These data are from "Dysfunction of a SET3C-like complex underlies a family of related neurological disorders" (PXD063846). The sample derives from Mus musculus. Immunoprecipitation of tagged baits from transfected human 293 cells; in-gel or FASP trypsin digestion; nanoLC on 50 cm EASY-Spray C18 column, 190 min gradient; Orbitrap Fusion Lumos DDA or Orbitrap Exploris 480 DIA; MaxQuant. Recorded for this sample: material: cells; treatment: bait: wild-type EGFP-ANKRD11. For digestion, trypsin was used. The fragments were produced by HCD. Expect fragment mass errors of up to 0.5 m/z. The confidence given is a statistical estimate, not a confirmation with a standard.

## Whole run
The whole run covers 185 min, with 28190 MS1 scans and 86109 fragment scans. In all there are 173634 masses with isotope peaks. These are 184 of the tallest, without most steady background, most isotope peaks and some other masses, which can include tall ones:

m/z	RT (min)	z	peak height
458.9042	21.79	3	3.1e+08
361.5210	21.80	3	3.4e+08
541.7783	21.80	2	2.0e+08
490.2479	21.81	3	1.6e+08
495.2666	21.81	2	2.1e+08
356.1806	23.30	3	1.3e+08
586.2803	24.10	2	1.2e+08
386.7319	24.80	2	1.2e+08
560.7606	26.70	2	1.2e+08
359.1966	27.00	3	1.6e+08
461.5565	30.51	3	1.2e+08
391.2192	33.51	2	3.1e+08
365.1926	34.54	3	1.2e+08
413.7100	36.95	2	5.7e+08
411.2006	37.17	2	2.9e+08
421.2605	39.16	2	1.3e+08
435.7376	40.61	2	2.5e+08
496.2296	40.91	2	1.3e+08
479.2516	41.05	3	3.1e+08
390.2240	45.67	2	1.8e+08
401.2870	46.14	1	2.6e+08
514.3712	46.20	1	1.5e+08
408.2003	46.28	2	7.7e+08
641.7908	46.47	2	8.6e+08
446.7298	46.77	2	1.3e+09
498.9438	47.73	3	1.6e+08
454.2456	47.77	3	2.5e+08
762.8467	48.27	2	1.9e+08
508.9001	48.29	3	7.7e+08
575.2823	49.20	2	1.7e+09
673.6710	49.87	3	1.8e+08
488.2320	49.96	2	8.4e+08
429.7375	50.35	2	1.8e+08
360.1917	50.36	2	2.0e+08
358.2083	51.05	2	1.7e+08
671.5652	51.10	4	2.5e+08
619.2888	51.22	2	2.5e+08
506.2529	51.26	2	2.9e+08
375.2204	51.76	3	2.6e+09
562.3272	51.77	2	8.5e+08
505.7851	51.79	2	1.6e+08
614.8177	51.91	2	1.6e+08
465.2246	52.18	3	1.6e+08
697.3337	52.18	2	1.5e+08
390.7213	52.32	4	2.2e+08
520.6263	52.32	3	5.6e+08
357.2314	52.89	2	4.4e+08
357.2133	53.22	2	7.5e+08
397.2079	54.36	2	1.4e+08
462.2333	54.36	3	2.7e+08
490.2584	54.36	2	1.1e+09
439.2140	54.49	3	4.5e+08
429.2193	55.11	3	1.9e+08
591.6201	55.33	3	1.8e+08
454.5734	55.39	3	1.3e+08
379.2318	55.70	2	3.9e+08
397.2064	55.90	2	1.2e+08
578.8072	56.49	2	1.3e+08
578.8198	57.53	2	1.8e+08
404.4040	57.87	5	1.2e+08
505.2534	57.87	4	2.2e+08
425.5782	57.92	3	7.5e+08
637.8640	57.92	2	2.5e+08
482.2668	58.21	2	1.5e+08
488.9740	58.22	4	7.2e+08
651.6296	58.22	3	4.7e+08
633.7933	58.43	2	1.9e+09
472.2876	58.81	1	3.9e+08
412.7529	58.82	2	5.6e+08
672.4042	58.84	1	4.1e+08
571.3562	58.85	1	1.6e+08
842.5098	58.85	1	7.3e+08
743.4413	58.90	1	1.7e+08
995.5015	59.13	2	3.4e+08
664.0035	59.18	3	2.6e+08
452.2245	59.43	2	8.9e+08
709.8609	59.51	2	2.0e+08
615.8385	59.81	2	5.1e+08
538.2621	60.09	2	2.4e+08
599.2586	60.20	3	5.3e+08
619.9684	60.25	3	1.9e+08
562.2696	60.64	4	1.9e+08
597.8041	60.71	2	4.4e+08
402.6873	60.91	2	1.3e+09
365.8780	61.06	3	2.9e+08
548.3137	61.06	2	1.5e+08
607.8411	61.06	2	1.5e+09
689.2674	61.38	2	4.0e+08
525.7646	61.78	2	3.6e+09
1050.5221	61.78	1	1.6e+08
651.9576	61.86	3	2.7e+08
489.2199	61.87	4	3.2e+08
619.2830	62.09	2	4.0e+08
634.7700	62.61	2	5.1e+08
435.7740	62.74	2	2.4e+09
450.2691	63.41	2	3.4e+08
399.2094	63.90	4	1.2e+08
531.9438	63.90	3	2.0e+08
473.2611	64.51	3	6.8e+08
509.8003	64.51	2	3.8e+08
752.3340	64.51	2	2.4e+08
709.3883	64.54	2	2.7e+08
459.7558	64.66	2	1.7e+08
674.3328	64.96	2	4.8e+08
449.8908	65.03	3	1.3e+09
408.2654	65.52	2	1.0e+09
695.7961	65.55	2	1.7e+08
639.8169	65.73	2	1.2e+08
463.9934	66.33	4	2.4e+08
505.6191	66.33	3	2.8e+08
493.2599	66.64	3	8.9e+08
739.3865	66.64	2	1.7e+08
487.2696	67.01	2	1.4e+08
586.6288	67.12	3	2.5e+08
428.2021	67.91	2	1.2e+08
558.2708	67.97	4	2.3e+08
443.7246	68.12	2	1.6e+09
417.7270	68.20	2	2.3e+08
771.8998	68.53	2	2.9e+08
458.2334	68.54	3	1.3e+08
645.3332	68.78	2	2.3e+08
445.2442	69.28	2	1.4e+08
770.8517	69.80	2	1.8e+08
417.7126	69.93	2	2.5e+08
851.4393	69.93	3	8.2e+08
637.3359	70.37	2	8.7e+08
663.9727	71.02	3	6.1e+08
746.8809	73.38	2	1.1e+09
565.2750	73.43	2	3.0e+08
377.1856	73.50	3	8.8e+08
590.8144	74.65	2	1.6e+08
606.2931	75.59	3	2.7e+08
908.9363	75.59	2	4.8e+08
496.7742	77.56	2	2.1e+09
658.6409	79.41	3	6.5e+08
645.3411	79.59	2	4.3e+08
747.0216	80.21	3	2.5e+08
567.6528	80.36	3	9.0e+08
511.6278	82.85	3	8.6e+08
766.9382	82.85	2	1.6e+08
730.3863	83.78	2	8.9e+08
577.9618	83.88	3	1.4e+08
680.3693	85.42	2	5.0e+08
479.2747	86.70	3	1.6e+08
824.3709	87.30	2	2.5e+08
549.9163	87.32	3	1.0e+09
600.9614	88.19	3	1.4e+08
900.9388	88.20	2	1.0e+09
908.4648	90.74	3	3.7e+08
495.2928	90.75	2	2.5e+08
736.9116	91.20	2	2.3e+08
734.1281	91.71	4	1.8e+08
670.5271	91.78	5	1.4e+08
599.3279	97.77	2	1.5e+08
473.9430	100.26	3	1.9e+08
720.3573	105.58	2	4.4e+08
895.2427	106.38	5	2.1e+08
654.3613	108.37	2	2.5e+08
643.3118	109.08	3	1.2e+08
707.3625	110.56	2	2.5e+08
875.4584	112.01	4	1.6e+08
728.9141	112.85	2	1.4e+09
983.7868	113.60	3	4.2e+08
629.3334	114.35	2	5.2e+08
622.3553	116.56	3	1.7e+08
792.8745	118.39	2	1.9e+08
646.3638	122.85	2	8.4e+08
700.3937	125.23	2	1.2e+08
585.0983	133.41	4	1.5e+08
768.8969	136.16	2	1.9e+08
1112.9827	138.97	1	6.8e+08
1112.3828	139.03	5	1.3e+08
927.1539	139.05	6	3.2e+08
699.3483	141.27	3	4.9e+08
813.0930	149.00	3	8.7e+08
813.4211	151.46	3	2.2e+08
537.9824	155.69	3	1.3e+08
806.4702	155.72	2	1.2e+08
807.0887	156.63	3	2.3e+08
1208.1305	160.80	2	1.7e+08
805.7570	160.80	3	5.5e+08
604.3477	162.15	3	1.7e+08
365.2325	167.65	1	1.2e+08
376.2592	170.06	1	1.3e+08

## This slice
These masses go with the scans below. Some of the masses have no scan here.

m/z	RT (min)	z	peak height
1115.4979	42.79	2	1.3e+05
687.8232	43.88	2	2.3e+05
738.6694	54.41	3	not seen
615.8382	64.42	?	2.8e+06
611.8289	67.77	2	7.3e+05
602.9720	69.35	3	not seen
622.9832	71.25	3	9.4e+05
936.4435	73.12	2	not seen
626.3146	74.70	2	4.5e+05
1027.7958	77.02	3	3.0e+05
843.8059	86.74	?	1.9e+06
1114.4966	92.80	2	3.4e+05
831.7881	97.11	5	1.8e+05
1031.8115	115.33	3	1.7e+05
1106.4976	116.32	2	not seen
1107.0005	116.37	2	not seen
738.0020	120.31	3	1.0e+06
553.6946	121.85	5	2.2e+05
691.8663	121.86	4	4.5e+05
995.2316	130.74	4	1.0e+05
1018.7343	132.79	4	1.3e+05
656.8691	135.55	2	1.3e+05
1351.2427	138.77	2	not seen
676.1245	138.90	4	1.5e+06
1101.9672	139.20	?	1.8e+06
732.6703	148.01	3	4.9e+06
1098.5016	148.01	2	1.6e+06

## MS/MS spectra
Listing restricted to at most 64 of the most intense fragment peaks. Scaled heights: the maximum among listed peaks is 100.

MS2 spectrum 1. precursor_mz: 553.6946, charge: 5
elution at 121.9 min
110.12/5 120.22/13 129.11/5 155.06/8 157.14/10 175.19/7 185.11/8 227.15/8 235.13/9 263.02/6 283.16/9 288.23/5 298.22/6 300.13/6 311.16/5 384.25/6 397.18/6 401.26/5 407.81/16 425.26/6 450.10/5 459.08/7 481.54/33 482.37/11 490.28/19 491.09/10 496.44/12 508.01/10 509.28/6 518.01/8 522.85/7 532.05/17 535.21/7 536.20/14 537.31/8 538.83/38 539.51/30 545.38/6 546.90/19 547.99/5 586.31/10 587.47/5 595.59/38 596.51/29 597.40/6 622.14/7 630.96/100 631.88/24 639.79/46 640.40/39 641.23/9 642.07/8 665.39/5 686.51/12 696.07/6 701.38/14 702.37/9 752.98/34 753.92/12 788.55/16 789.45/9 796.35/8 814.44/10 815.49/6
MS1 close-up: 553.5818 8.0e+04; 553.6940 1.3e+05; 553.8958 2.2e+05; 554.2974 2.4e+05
Putative peptide: FVHSENQHLVSPEALDFLDK[+57.0215]LLR
Conf.: 0.75
Next best: something else (prob. 0.25)
Peaks accounted for:
630.96	y10++ or b11-H2O++
639.79	b11++
538.83	y8++
595.59	y9++
752.98	b13++
481.54	y7++
546.90	b9++
788.55	b14++
407.81	y6++
701.38	y5
120.22	imm. F
496.44	y12+++ or b13-H2O+++
586.31	y4
157.14	y1-H2O
814.44	y6
175.19	y1
815.49	y6 M+1
110.12	imm. H
401.26	y3
587.47	y4 M+1
288.23	y2

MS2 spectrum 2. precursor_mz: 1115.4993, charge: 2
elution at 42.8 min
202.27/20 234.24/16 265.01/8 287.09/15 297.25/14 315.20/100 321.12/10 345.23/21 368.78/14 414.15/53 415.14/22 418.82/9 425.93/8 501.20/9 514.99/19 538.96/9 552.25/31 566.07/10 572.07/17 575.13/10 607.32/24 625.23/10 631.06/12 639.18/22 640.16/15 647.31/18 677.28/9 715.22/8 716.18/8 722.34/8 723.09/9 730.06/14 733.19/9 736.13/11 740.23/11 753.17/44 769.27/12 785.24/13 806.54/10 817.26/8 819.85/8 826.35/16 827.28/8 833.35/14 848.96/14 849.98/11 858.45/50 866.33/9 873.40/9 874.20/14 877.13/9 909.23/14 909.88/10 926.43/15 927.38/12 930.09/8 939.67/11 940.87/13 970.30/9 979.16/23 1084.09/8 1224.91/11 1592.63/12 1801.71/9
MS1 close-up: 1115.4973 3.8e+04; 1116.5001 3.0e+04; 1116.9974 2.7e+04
Putative peptide: NSLVTGGEDDRM[+15.9949]SVNSGSSSSK
Conf.: 0.99
Peaks accounted for:
315.20	b3
414.15	b4
858.45	y17++
753.17	y8
552.25	y6
639.18	y7
514.99	b5
572.07	b6
234.24	y2
287.09	a3
297.25	b3-H2O
740.23	b8-H2O
736.13	y8-NH3
321.12	y3
873.40	b9
970.30	b10-H2O

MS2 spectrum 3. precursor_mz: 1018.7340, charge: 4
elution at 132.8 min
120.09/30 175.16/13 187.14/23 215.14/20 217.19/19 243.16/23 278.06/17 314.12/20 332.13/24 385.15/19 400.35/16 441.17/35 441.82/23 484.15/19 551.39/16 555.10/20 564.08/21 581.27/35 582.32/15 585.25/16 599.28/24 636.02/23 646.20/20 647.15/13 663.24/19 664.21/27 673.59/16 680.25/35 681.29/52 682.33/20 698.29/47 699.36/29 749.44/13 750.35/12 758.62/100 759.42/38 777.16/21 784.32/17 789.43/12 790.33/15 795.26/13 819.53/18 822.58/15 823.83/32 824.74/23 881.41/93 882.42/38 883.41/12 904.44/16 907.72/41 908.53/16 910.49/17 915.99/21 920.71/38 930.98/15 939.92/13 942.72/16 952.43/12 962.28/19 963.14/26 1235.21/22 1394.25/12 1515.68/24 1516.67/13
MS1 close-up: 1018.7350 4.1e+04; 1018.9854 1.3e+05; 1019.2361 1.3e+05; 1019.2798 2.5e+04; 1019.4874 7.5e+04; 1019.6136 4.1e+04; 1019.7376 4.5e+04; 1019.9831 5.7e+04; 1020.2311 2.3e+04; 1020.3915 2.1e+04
Putative peptide: TIANQAVPFSAC[+57.0215]TMLLDSEVYNMPLESQGDENK[+57.0215]SVR
Conf.: 0.35
Next best: something else (prob. 0.65)
Peaks accounted for:
758.62	y13++
881.41	y15++
681.29	b7-NH3 or b13++
698.29	b7
680.25	b7-H2O
581.27	b6-H2O
823.83	y14++
120.09	imm. F
1515.68	y13
599.28	b6
187.14	a2
215.14	b2
904.44	y7
400.35	b4
582.32	b6-H2O M+1
175.16	y1
1516.67	y13 M+1
795.26	b8
789.43	y6

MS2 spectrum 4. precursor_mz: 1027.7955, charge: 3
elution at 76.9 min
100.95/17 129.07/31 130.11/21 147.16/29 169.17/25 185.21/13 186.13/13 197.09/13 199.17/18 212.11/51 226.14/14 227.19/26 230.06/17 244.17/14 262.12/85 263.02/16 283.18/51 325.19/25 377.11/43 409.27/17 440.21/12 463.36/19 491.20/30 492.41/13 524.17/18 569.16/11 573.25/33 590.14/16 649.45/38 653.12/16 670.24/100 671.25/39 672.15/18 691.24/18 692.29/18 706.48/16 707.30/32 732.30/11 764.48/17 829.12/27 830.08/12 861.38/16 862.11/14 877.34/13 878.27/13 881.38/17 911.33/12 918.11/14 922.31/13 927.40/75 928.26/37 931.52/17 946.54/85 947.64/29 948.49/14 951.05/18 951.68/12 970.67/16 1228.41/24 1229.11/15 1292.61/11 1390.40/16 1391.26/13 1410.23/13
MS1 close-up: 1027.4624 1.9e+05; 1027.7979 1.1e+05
Putative peptide: TVTPVKDEYEFDEDDEQ[+0.9840]DRVPPVDDK
Conf.: 0.70
Next best: something else (prob. 0.30)
Peaks accounted for:
670.24	y6
262.12	y2
927.40	y23+++
377.11	y3
671.25	y6 M+1
573.25	y5
707.30	y12++
129.07	y1-H2O
147.16	y1
1228.41	y20++
463.36	y8++
244.17	y2-H2O
862.11	y21+++
1292.61	y21++ or b11-NH3

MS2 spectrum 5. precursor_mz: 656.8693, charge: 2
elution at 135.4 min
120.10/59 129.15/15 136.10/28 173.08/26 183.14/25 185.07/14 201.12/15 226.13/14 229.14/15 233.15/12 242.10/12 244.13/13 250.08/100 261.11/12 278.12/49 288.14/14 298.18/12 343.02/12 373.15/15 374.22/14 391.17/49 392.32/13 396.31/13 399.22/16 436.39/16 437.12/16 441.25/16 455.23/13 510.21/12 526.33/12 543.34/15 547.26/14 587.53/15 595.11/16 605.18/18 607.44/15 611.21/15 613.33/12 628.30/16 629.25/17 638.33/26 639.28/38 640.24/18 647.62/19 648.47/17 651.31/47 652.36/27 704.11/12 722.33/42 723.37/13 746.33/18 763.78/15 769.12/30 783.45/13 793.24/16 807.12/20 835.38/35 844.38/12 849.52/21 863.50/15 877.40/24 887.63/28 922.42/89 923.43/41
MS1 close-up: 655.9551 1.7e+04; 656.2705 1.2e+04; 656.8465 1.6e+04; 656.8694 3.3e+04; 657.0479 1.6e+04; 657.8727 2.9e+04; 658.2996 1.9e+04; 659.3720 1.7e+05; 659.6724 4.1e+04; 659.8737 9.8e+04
Putative peptide: NYLSLAPLFFK
Conf.: 0.95
Peaks accounted for:
250.08	a2
922.42	y8
120.10	imm. F
391.17	b3
278.12	b2
651.31	y5
722.33	y6
923.43	y8 M+1
835.38	y7
136.10	imm. Y
441.25	y3
373.15	b3-H2O
392.32	b3 M+1
723.37	y6 M+1
261.11	b2-NH3

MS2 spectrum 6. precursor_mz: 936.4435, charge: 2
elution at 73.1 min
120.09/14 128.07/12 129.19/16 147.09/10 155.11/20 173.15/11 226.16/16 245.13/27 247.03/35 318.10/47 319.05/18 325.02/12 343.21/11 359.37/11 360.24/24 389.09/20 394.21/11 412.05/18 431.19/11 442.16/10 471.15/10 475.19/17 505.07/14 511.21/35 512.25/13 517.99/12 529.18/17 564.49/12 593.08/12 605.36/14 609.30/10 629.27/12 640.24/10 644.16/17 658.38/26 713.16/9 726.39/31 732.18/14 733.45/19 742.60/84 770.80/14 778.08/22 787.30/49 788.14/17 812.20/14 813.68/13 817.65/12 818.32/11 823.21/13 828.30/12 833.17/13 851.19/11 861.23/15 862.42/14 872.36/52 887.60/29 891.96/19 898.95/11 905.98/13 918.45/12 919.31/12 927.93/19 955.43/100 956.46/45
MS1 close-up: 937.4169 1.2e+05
Putative peptide: DMAAPGTSSVPAPTAGNAEK
Conf.: 0.90
Peaks accounted for:
955.43	y10
742.60	y16++
787.30	y8
318.10	b3
956.46	y10 M+1
247.03	b2
778.08	y17++
389.09	b4
644.16	b7
788.14	y8 M+1
818.32	b9
147.09	y1
713.16	b8-H2O

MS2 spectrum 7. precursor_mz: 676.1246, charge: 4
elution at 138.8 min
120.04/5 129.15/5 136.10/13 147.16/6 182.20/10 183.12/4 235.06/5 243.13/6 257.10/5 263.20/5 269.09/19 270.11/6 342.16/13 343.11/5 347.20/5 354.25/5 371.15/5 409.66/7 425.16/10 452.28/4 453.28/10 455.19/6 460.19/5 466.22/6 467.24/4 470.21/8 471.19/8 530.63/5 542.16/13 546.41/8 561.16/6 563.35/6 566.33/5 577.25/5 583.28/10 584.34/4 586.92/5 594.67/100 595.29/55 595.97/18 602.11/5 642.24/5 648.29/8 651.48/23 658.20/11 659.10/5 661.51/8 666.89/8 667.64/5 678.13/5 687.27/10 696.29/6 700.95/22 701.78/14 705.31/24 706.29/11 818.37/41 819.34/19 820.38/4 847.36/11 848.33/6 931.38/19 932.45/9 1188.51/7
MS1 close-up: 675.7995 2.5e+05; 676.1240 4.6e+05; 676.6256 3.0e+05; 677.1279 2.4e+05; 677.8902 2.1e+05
Putative peptide: KDQVAYLIQQNVIPPFC[+57.0215]NLLTVK
Conf.: 0.99
Peaks accounted for:
595.29	y10++
818.37	b7
705.31	b6
651.48	y11++ or b11++
700.95	y12++ or b12++
931.38	b8
819.34	b7 M+1
136.10	imm. Y
542.16	b5
706.29	b6 M+1
847.36	y7
687.27	y6 or b6-H2O
932.45	b8 M+1
471.19	b4
1188.51	y10
409.66	b7++
848.33	y7 M+1
466.22	b8++
460.19	y4
120.04	imm. F
347.20	y3

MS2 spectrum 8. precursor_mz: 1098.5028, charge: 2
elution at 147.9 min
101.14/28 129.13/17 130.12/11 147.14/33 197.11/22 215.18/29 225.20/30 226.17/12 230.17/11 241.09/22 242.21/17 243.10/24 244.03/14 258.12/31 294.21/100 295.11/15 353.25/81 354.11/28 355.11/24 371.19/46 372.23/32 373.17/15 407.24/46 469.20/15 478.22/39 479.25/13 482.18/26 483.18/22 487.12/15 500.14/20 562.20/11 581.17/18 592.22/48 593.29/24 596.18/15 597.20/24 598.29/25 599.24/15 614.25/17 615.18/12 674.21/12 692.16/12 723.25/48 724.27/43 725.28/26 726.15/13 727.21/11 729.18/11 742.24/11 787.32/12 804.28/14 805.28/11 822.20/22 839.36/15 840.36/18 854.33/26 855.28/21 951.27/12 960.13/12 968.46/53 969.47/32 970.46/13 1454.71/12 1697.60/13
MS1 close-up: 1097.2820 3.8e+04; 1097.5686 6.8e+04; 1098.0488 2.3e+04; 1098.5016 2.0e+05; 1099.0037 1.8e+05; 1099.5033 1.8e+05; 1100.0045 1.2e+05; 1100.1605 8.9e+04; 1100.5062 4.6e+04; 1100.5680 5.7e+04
Putative peptide: ELQENQDEIENMMNAIFK
Conf.: 0.99
Peaks accounted for:
294.21	y2
353.25	b3-H2O
968.46	y8
592.22	y5
723.25	y6
371.19	b3
407.24	y3
478.22	y4
147.14	y1
969.47	y8 M+1
225.20	b2-H2O
215.18	a2
854.33	y7
482.18	b4-H2O
597.20	b5-NH3
243.10	b2
593.29	y5 M+1
500.14	b4
840.36	b7-NH3
614.25	b5
129.13	y1-H2O
596.18	b5-H2O
839.36	b7-H2O
479.25	y4 M+1
1454.71	y12
742.24	b6

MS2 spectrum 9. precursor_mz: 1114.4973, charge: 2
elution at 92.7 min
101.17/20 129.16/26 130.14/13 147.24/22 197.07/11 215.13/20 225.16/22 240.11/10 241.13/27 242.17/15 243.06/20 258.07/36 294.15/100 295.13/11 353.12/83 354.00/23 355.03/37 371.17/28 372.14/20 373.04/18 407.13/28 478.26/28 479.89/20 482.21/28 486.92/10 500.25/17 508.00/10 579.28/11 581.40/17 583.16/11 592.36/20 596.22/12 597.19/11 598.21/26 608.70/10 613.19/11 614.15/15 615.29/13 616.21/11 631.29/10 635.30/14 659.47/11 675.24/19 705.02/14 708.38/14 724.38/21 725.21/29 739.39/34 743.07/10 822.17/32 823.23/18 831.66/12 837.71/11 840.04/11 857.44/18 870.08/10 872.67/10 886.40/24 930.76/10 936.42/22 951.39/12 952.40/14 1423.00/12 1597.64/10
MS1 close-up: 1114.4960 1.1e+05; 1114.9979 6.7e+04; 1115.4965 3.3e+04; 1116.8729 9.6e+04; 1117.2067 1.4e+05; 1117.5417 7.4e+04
Putative peptide: ELQENQDEIENM[+15.9949]MNSIFK
Conf.: 0.45
Next best: ELQENQDEIENMM[+31.9898]NAIFK (prob. 0.20); ELQENQDEIENM[+31.9898]MNAIFK (prob. 0.20)
Fragments explained for the leading candidate:
294.15	y2
353.12	b3-H2O
739.39	y6
725.21	b6-NH3
482.21	b4-H2O
371.17	b3
407.13	y3
129.16	y1-H2O
886.40	y7
354.00	b3-H2O M+1
225.16	b2-H2O
147.24	y1
724.38	b6-H2O
215.13	a2
243.06	b2
857.44	b7
500.25	b4
614.15	b5
596.22	b5-H2O
1597.64	y13-NH3

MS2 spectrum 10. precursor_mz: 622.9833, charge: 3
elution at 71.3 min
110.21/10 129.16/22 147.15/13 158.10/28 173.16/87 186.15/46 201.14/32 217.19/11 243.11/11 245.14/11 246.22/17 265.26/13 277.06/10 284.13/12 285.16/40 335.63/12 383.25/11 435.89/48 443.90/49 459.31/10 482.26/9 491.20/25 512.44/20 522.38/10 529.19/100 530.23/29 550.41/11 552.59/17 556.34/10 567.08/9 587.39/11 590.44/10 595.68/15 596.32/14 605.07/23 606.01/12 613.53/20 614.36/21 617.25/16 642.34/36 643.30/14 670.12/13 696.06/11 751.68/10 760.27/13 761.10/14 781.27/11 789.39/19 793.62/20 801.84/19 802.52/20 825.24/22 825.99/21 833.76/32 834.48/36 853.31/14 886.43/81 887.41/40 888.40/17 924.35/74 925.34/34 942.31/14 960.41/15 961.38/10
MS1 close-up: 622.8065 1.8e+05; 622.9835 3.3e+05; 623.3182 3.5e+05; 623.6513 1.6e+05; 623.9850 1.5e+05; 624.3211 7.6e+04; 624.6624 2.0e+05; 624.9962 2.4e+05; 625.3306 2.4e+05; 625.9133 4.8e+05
Putative peptide: SLM[+15.9949]ETM[+15.9949]KQPFLPGEVK
Conf.: 0.99
Peaks accounted for:
529.19	y5
173.16	a2
886.43	y8
443.90	y8++
887.41	y8 M+1
642.34	y6
833.76	y14++
201.14	b2
530.23	y5 M+1
491.20	b8++
129.16	y1-H2O
802.52	b14-H2O++
613.53	b10++
789.39	y7
246.22	y2
617.25	parent-H2O+++
643.30	y6 M+1
853.31	b7
760.27	y13++
670.12	b11++
147.15	y1
265.26	y5++
696.06	y12++

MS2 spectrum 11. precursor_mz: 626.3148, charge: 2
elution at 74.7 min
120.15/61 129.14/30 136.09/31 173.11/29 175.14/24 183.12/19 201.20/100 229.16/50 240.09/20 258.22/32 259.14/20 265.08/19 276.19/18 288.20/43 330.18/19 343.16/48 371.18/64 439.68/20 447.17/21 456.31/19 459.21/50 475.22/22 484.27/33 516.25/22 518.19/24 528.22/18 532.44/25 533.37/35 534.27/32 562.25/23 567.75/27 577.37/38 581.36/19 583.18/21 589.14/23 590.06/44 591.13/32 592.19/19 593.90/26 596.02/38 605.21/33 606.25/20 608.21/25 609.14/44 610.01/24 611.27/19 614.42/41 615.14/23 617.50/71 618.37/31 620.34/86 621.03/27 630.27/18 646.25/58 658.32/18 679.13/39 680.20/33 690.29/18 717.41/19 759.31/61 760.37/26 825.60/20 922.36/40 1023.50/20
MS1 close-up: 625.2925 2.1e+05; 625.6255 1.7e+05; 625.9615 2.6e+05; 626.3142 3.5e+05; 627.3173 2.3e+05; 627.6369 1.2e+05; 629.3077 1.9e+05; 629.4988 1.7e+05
Putative peptide: VETYLNEN[+0.9840]LR
Conf.: 0.95
Peaks accounted for:
201.20	a2
617.50	parent-H2O++
759.31	y6
646.25	y5
229.16	b2
288.20	y2
922.36	y7
136.09	imm. Y
760.37	y6 M+1
532.44	y4
175.14	y1
475.22	b4-H2O
1023.50	y8
330.18	b3

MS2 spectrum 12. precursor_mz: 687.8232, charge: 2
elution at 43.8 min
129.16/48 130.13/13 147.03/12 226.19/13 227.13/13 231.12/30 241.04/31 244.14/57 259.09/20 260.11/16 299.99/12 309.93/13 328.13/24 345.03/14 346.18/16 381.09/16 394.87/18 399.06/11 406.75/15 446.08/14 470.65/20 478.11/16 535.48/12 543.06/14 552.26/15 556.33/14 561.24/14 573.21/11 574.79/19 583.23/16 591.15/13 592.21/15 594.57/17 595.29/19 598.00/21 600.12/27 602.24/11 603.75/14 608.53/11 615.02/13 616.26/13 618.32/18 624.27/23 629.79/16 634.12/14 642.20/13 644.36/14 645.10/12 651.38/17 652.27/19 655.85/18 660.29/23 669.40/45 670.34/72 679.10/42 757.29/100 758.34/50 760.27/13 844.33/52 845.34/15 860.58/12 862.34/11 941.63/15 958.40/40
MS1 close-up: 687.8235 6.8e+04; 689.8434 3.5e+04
Putative peptide: EESANSPVDTTPK
Conf.: 0.99
Peaks accounted for:
757.29	y7
244.14	y2
844.33	y8
758.34	y7 M+1
679.10	parent-H2O++
958.40	y9
241.04	b2-H2O
231.12	a2
600.12	b6-H2O
328.13	y3-NH3 or b3-H2O
660.29	y6
259.09	b2
618.32	b6
346.18	b3
845.34	y8 M+1
345.03	y3
446.08	y4
561.24	y5
227.13	y2-NH3
147.03	y1
399.06	b4-H2O

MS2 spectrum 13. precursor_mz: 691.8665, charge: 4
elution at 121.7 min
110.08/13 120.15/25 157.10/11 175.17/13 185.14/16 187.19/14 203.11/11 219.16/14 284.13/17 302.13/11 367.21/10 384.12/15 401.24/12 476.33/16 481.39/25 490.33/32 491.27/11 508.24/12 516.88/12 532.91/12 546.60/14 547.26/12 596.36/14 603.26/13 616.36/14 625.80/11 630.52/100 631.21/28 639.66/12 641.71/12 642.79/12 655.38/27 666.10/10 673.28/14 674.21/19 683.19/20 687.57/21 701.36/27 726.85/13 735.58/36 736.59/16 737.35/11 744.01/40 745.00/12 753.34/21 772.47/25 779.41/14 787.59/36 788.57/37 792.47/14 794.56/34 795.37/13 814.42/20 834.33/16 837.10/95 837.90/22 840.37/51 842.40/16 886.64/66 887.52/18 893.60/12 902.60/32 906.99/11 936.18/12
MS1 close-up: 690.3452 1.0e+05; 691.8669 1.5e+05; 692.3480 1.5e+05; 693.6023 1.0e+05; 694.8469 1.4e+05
Putative peptide: FVHSENQHLVSPEALDFLDK[+57.0215]LLR
Conf.: 0.80
Next best: FVHSENQHLVSPEALDFLD[+57.0215]KLLR (prob. 0.05)
The peaks do not settle the modification site.
Fragments explained for the leading candidate:
837.10	y14++
840.37	y21+++
744.01	y12++
788.57	b14++
787.59	y13++
794.56	y20+++
902.60	b16++
490.33	b8++
701.36	y5
120.15	imm. F
687.57	parent-H2O++++
814.42	y6
842.40	b7
384.12	b3
219.16	a2
175.17	y1
110.08	imm. H
893.60	y15++ or b16-H2O++
401.24	y3
157.10	y1-H2O

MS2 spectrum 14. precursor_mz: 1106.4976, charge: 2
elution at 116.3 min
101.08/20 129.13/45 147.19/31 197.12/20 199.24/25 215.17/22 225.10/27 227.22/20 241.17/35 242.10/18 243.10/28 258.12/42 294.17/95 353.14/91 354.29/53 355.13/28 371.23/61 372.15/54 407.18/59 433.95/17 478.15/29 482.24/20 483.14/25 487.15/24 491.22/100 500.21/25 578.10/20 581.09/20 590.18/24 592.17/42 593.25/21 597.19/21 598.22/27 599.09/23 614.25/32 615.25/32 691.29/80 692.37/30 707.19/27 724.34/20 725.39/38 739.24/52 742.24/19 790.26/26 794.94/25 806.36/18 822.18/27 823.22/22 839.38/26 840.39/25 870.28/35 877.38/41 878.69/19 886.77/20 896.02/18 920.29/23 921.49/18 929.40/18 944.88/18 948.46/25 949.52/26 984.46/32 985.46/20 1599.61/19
Compared with scan 8, the neutral mass is about 15.99 Da heavier. Shared peaks include that scan's b4, b5, b6, y1, y2, y3, y4 and y5. Shifted by that mass: that scan's y6 to 739.24, y7 to 870.28, y8 to 984.46.
Putative peptide: ELQENQDEIENMM[+15.9949]NAIFK
Conf.: 0.90
Peaks accounted for:
294.17	y2
353.14	b3-H2O
371.23	b3
407.18	y3
739.24	y6
129.13	y1-H2O
592.17	y5
725.39	b6-NH3
870.28	y7
614.25	b5
984.46	y8
147.19	y1
478.15	y4
243.10	b2
225.10	b2-H2O
839.38	b7-H2O
483.14	b4-NH3
500.21	b4
215.17	a2
597.19	b5-NH3
593.25	y5 M+1
985.46	y8 M+1
482.24	b4-H2O
724.34	b6-H2O
742.24	b6

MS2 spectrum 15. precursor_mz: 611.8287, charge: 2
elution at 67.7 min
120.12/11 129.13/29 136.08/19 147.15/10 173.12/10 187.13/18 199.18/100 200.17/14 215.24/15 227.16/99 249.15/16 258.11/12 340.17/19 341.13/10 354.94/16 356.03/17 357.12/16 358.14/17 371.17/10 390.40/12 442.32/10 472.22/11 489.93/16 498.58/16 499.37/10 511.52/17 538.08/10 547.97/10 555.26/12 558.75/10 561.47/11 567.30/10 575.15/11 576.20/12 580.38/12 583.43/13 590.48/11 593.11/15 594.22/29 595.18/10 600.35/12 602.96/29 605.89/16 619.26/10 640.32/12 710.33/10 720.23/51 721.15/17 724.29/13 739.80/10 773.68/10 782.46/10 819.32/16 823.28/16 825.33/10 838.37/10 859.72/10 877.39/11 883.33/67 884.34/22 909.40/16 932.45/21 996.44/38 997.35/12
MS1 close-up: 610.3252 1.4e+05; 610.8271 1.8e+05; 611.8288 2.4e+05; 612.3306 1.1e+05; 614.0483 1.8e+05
Putative peptide: ILLYTM[+15.9949]NPNK
Conf.: 0.99
Peaks accounted for:
199.18	a2
227.16	b2
883.33	y7
720.23	y6
996.44	y8
602.96	parent-H2O++
884.34	y7 M+1
136.08	imm. Y
340.17	b3
358.14	y3
721.15	y6 M+1
997.35	y8 M+1
555.26	y9++
472.22	y4
147.15	y1
442.32	y7++
619.26	y5

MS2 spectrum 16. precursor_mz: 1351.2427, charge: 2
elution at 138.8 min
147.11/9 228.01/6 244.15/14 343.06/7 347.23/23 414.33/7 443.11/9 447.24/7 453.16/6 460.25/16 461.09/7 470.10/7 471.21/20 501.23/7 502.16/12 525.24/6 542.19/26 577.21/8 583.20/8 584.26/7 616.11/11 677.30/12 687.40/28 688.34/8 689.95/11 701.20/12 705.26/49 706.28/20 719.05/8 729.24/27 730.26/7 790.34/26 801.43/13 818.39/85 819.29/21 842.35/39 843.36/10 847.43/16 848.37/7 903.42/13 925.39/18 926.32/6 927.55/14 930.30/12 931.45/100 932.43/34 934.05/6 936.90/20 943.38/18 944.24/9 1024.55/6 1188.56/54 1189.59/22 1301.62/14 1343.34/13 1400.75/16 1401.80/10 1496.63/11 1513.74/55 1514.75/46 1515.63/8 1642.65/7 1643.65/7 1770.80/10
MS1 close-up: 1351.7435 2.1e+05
Same neutral mass as scan 7, in a different charge state and at about the same time. The peaks in common include that scan's b5, b6, b7, b8, y3, y4, y7 and y10.
Putative peptide: KDQVAYLIQQNVIPPFC[+57.0215]NLLTVK
Conf.: 0.99
Peaks accounted for:
931.45	b8
818.39	b7
1513.74	b13
1188.56	y10
705.26	b6
1514.75	y13
932.43	b8 M+1
687.40	y6
790.34	a7
542.19	b5
347.23	y3
1189.59	y10 M+1
819.29	b7 M+1
471.21	b4
706.28	b6 M+1
847.43	y7
460.25	y4
1400.75	y12
1301.62	b11 or y11
244.15	b2
801.43	b7-NH3
903.42	a8
677.30	a6
1770.80	y15
1401.80	y12 M+1
147.11	y1
443.11	a4
1515.63	y13 M+1
848.37	y7 M+1
461.09	y4 M+1
228.01	y2-H2O
453.16	b4-H2O
525.24	b5-NH3

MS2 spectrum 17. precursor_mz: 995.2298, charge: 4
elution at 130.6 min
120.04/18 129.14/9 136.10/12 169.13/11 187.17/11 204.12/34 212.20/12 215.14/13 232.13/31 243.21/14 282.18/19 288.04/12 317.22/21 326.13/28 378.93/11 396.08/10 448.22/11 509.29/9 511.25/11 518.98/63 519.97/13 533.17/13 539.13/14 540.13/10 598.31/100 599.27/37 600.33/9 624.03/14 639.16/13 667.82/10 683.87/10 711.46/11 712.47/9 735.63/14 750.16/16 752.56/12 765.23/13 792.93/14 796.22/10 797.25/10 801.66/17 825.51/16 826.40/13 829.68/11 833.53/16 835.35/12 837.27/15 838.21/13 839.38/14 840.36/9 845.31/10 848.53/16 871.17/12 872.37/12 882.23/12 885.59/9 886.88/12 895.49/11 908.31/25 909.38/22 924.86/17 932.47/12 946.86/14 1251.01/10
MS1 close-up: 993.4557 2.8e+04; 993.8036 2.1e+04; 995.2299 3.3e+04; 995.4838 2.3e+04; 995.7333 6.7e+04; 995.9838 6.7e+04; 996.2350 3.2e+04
Putative peptide: AC[+57.0215]FC[+57.0215]LLEGDKM[+15.9949]DQADAQFHFVLNQSPNNIPALLGK
Conf.: 0.90
Peaks accounted for:
598.31	y6
518.98	y10++
599.27	y6 M+1
204.12	y2
232.13	b2
317.22	y3
120.04	imm. F
825.51	y8
539.13	b4
711.46	y7
1251.01	b21++
129.14	y1-H2O

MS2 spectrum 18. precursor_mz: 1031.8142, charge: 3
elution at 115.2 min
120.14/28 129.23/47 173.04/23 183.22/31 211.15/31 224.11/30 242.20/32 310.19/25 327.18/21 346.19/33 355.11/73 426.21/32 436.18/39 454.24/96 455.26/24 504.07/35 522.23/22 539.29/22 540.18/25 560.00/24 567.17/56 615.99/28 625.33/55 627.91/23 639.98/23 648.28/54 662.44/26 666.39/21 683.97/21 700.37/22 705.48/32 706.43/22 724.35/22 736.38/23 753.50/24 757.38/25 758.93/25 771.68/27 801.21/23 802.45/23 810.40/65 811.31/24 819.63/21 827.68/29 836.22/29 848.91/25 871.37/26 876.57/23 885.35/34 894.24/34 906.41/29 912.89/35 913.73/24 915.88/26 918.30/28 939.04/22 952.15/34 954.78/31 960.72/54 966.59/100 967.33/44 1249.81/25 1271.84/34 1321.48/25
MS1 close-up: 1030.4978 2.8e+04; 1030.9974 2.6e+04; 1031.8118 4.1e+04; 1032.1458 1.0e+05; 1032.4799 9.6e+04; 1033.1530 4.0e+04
Putative peptide: no reliable match

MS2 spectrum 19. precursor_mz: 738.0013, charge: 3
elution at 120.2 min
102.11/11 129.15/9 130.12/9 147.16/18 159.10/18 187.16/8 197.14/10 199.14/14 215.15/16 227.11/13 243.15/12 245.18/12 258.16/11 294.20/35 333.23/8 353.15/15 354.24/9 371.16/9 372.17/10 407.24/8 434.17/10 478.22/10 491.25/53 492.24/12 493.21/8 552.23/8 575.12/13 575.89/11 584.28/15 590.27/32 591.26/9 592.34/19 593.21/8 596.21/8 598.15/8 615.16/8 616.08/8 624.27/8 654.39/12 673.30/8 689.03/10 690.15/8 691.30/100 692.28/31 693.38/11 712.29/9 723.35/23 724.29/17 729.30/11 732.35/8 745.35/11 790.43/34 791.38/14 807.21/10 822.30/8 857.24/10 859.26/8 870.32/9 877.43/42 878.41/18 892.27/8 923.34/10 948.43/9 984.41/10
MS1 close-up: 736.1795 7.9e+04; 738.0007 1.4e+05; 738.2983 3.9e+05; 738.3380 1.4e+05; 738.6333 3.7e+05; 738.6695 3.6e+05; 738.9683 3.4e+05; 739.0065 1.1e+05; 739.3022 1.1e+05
Same neutral mass as scan 14, in a different charge state, but 4 min later. A modification may sit on another residue here, which would move the fragments between the two sites. Recurring here: that scan's b3, y1, y2, y3, y4, y5, y7 and y8.
Putative peptide: ELQENQDEIENM[+15.9949]MNAIFK
Conf.: 0.95
Peaks accounted for:
294.20	y2
723.35	y6
592.34	y5
147.16	y1
215.15	a2
353.15	b3-H2O
243.15	b2
745.35	b12++
102.11	a1
478.22	y4
984.41	y8
857.24	y14++ or b7
130.12	y1-NH3
129.15	y1-H2O
870.32	y7
371.16	b3
407.24	y3
732.35	parent-H2O+++
593.21	y5 M+1

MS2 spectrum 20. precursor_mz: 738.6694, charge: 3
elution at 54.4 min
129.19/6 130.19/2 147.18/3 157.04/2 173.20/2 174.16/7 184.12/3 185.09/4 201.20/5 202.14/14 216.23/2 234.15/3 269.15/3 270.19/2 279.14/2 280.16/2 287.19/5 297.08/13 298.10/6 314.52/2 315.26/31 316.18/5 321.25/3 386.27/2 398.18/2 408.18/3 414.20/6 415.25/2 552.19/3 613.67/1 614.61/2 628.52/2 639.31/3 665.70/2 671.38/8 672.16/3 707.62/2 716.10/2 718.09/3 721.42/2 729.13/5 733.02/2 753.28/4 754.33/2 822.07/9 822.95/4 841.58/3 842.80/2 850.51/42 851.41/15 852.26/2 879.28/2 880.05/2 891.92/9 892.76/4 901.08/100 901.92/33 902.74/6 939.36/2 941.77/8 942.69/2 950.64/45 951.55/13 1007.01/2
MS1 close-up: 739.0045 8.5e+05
Against scan 2, this peptide measures about 16.00 Da lighter. Recurring here: that scan's b3, b4, y2, y3, y6, y7 and y8. Moved by the same mass, divided by the ion's charge: that scan's y17++ to 850.51.
Putative peptide: NSLVTGGEDDRMSVNSGSSSSK
Conf.: 0.99
Peaks accounted for:
901.08	y18++
950.64	y19++
850.51	y17++
315.26	b3
202.14	b2
297.08	b3-H2O
822.07	y16++
891.92	y18-H2O++
671.38	y13++
174.16	a2
414.20	b4
129.19	y1-H2O
287.19	a3
729.13	y14++
185.09	b2-NH3
753.28	y8
408.18	y4
147.18	y1
321.25	y3
639.31	y7
552.19	y6
234.15	y2
184.12	b2-H2O
415.25	b4 M+1
1007.01	y20++
754.33	y8 M+1

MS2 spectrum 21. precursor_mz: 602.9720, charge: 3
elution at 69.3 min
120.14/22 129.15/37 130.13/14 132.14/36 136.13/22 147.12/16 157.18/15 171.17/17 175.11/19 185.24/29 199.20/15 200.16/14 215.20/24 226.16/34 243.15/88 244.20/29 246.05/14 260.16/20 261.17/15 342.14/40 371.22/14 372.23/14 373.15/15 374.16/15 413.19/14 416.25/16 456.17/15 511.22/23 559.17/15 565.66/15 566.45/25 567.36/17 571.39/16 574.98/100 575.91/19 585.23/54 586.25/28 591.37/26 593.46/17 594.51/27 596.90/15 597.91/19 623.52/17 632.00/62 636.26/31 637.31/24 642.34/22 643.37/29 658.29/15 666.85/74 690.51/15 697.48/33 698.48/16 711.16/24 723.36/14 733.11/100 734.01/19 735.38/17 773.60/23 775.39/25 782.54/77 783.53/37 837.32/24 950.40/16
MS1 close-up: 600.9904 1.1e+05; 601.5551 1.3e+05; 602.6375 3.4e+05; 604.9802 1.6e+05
Putative peptide: none found

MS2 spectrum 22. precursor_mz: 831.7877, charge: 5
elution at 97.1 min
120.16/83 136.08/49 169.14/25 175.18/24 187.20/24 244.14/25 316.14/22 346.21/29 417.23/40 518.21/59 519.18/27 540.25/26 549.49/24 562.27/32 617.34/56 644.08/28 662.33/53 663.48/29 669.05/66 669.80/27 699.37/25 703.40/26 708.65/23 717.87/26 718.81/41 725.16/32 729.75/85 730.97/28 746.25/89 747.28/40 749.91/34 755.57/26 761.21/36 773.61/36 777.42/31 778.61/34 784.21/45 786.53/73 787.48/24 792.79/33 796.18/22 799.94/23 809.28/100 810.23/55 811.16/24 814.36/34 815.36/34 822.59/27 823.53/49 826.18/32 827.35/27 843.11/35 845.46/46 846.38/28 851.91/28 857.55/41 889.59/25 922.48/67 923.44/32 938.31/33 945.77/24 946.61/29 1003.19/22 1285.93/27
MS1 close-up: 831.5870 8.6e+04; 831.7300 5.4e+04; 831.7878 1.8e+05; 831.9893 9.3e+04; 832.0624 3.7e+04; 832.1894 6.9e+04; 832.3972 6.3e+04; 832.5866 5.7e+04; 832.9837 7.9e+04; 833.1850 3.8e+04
Putative peptide: KGINQHVQNGYHGIVMNNFEC[+57.0215]EPAFYTC[+57.0215]VEVTAGNR as its M+1 isotope
Conf.: 0.80
Next best: KGINQHVQN[+0.9840]GYHGIVMNNFEC[+57.0215]EPAFYTC[+57.0215]VEVTAGNR (prob. 0.10)
The 1 Da shift has two readings: isotope or deamidation.
Fragments explained for the leading candidate:
746.25	y7
120.16	imm. F
669.05	b18+++
518.21	y5
617.34	y6
823.53	b15++
136.08	imm. Y
845.46	y8
857.55	y15++ or b22+++
747.28	y7 M+1
417.23	y4
761.21	b20+++
777.42	b7
346.21	y3
846.38	y8 M+1
1285.93	b22++ or y33+++
519.18	y5 M+1
169.14	b2-NH3
175.18	y1
1003.19	b18++

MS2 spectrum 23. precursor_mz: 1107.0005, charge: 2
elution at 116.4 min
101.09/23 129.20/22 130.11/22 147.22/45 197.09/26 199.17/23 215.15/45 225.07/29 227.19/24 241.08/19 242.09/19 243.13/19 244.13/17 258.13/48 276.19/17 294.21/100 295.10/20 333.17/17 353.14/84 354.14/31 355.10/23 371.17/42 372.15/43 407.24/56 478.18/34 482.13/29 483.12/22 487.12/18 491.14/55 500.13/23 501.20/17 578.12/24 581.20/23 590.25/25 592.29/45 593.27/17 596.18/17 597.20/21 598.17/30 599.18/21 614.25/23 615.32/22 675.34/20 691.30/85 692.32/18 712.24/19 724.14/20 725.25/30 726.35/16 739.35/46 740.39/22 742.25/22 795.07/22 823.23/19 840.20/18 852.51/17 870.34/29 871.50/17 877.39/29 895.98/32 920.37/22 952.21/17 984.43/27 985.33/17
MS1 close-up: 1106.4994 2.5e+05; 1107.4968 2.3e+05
Putative peptide: ELQENQDEIENMM[+15.9949]NAIFK as its M+1 isotope
Conf.: 0.95
Peaks accounted for:
294.21	y2
353.14	b3-H2O
407.24	y3
739.35	y6
592.29	y5
215.15	a2
147.22	y1
371.17	b3
478.18	y4
725.25	b6-NH3
870.34	y7
482.13	b4-H2O
225.07	b2-H2O
984.43	y8
500.13	b4
614.25	b5
742.25	b6
740.39	y6 M+1
597.20	b5-NH3
243.13	b2
596.18	b5-H2O
276.19	y2-H2O
871.50	y7 M+1
593.27	y5 M+1
985.33	y8 M+1
726.35	b6-NH3 M+1

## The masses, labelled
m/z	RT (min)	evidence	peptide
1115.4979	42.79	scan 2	NSLVTGGEDDRM[+15.9949]SVNSGSSSSK
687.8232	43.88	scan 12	EESANSPVDTTPK
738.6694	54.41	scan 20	NSLVTGGEDDRMSVNSGSSSSK
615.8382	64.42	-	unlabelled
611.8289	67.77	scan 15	ILLYTM[+15.9949]NPNK
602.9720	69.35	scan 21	unlabelled
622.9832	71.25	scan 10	SLM[+15.9949]ETM[+15.9949]KQPFLPGEVK
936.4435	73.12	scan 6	DMAAPGTSSVPAPTAGNAEK
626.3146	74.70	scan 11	VETYLNEN[+0.9840]LR
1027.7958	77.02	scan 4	TVTPVKDEYEFDEDDEQ[+0.9840]DRVPPVDDK (uncertain)
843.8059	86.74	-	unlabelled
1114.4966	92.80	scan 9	ELQENQDEIENM[+15.9949]MNSIFK (only a guess)
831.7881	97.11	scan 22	KGINQHVQNGYHGIVMNNFEC[+57.0215]EPAFYTC[+57.0215]VEVTAGNR as its M+1 isotope (uncertain)
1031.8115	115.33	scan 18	unlabelled
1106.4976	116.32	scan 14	ELQENQDEIENMM[+15.9949]NAIFK
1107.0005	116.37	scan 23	ELQENQDEIENMM[+15.9949]NAIFK as its M+1 isotope
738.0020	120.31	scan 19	ELQENQDEIENM[+15.9949]MNAIFK
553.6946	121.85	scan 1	FVHSENQHLVSPEALDFLDK[+57.0215]LLR (uncertain)
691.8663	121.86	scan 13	FVHSENQHLVSPEALDFLDK[+57.0215]LLR (site uncertain)
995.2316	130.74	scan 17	AC[+57.0215]FC[+57.0215]LLEGDKM[+15.9949]DQADAQFHFVLNQSPNNIPALLGK
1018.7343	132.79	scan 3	TIANQAVPFSAC[+57.0215]TMLLDSEVYNMPLESQGDENK[+57.0215]SVR (only a guess)
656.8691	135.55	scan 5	NYLSLAPLFFK
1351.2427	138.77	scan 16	KDQVAYLIQQNVIPPFC[+57.0215]NLLTVK
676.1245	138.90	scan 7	KDQVAYLIQQNVIPPFC[+57.0215]NLLTVK
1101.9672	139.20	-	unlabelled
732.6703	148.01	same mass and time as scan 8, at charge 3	ELQENQDEIENMMNAIFK
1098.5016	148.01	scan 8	ELQENQDEIENMMNAIFK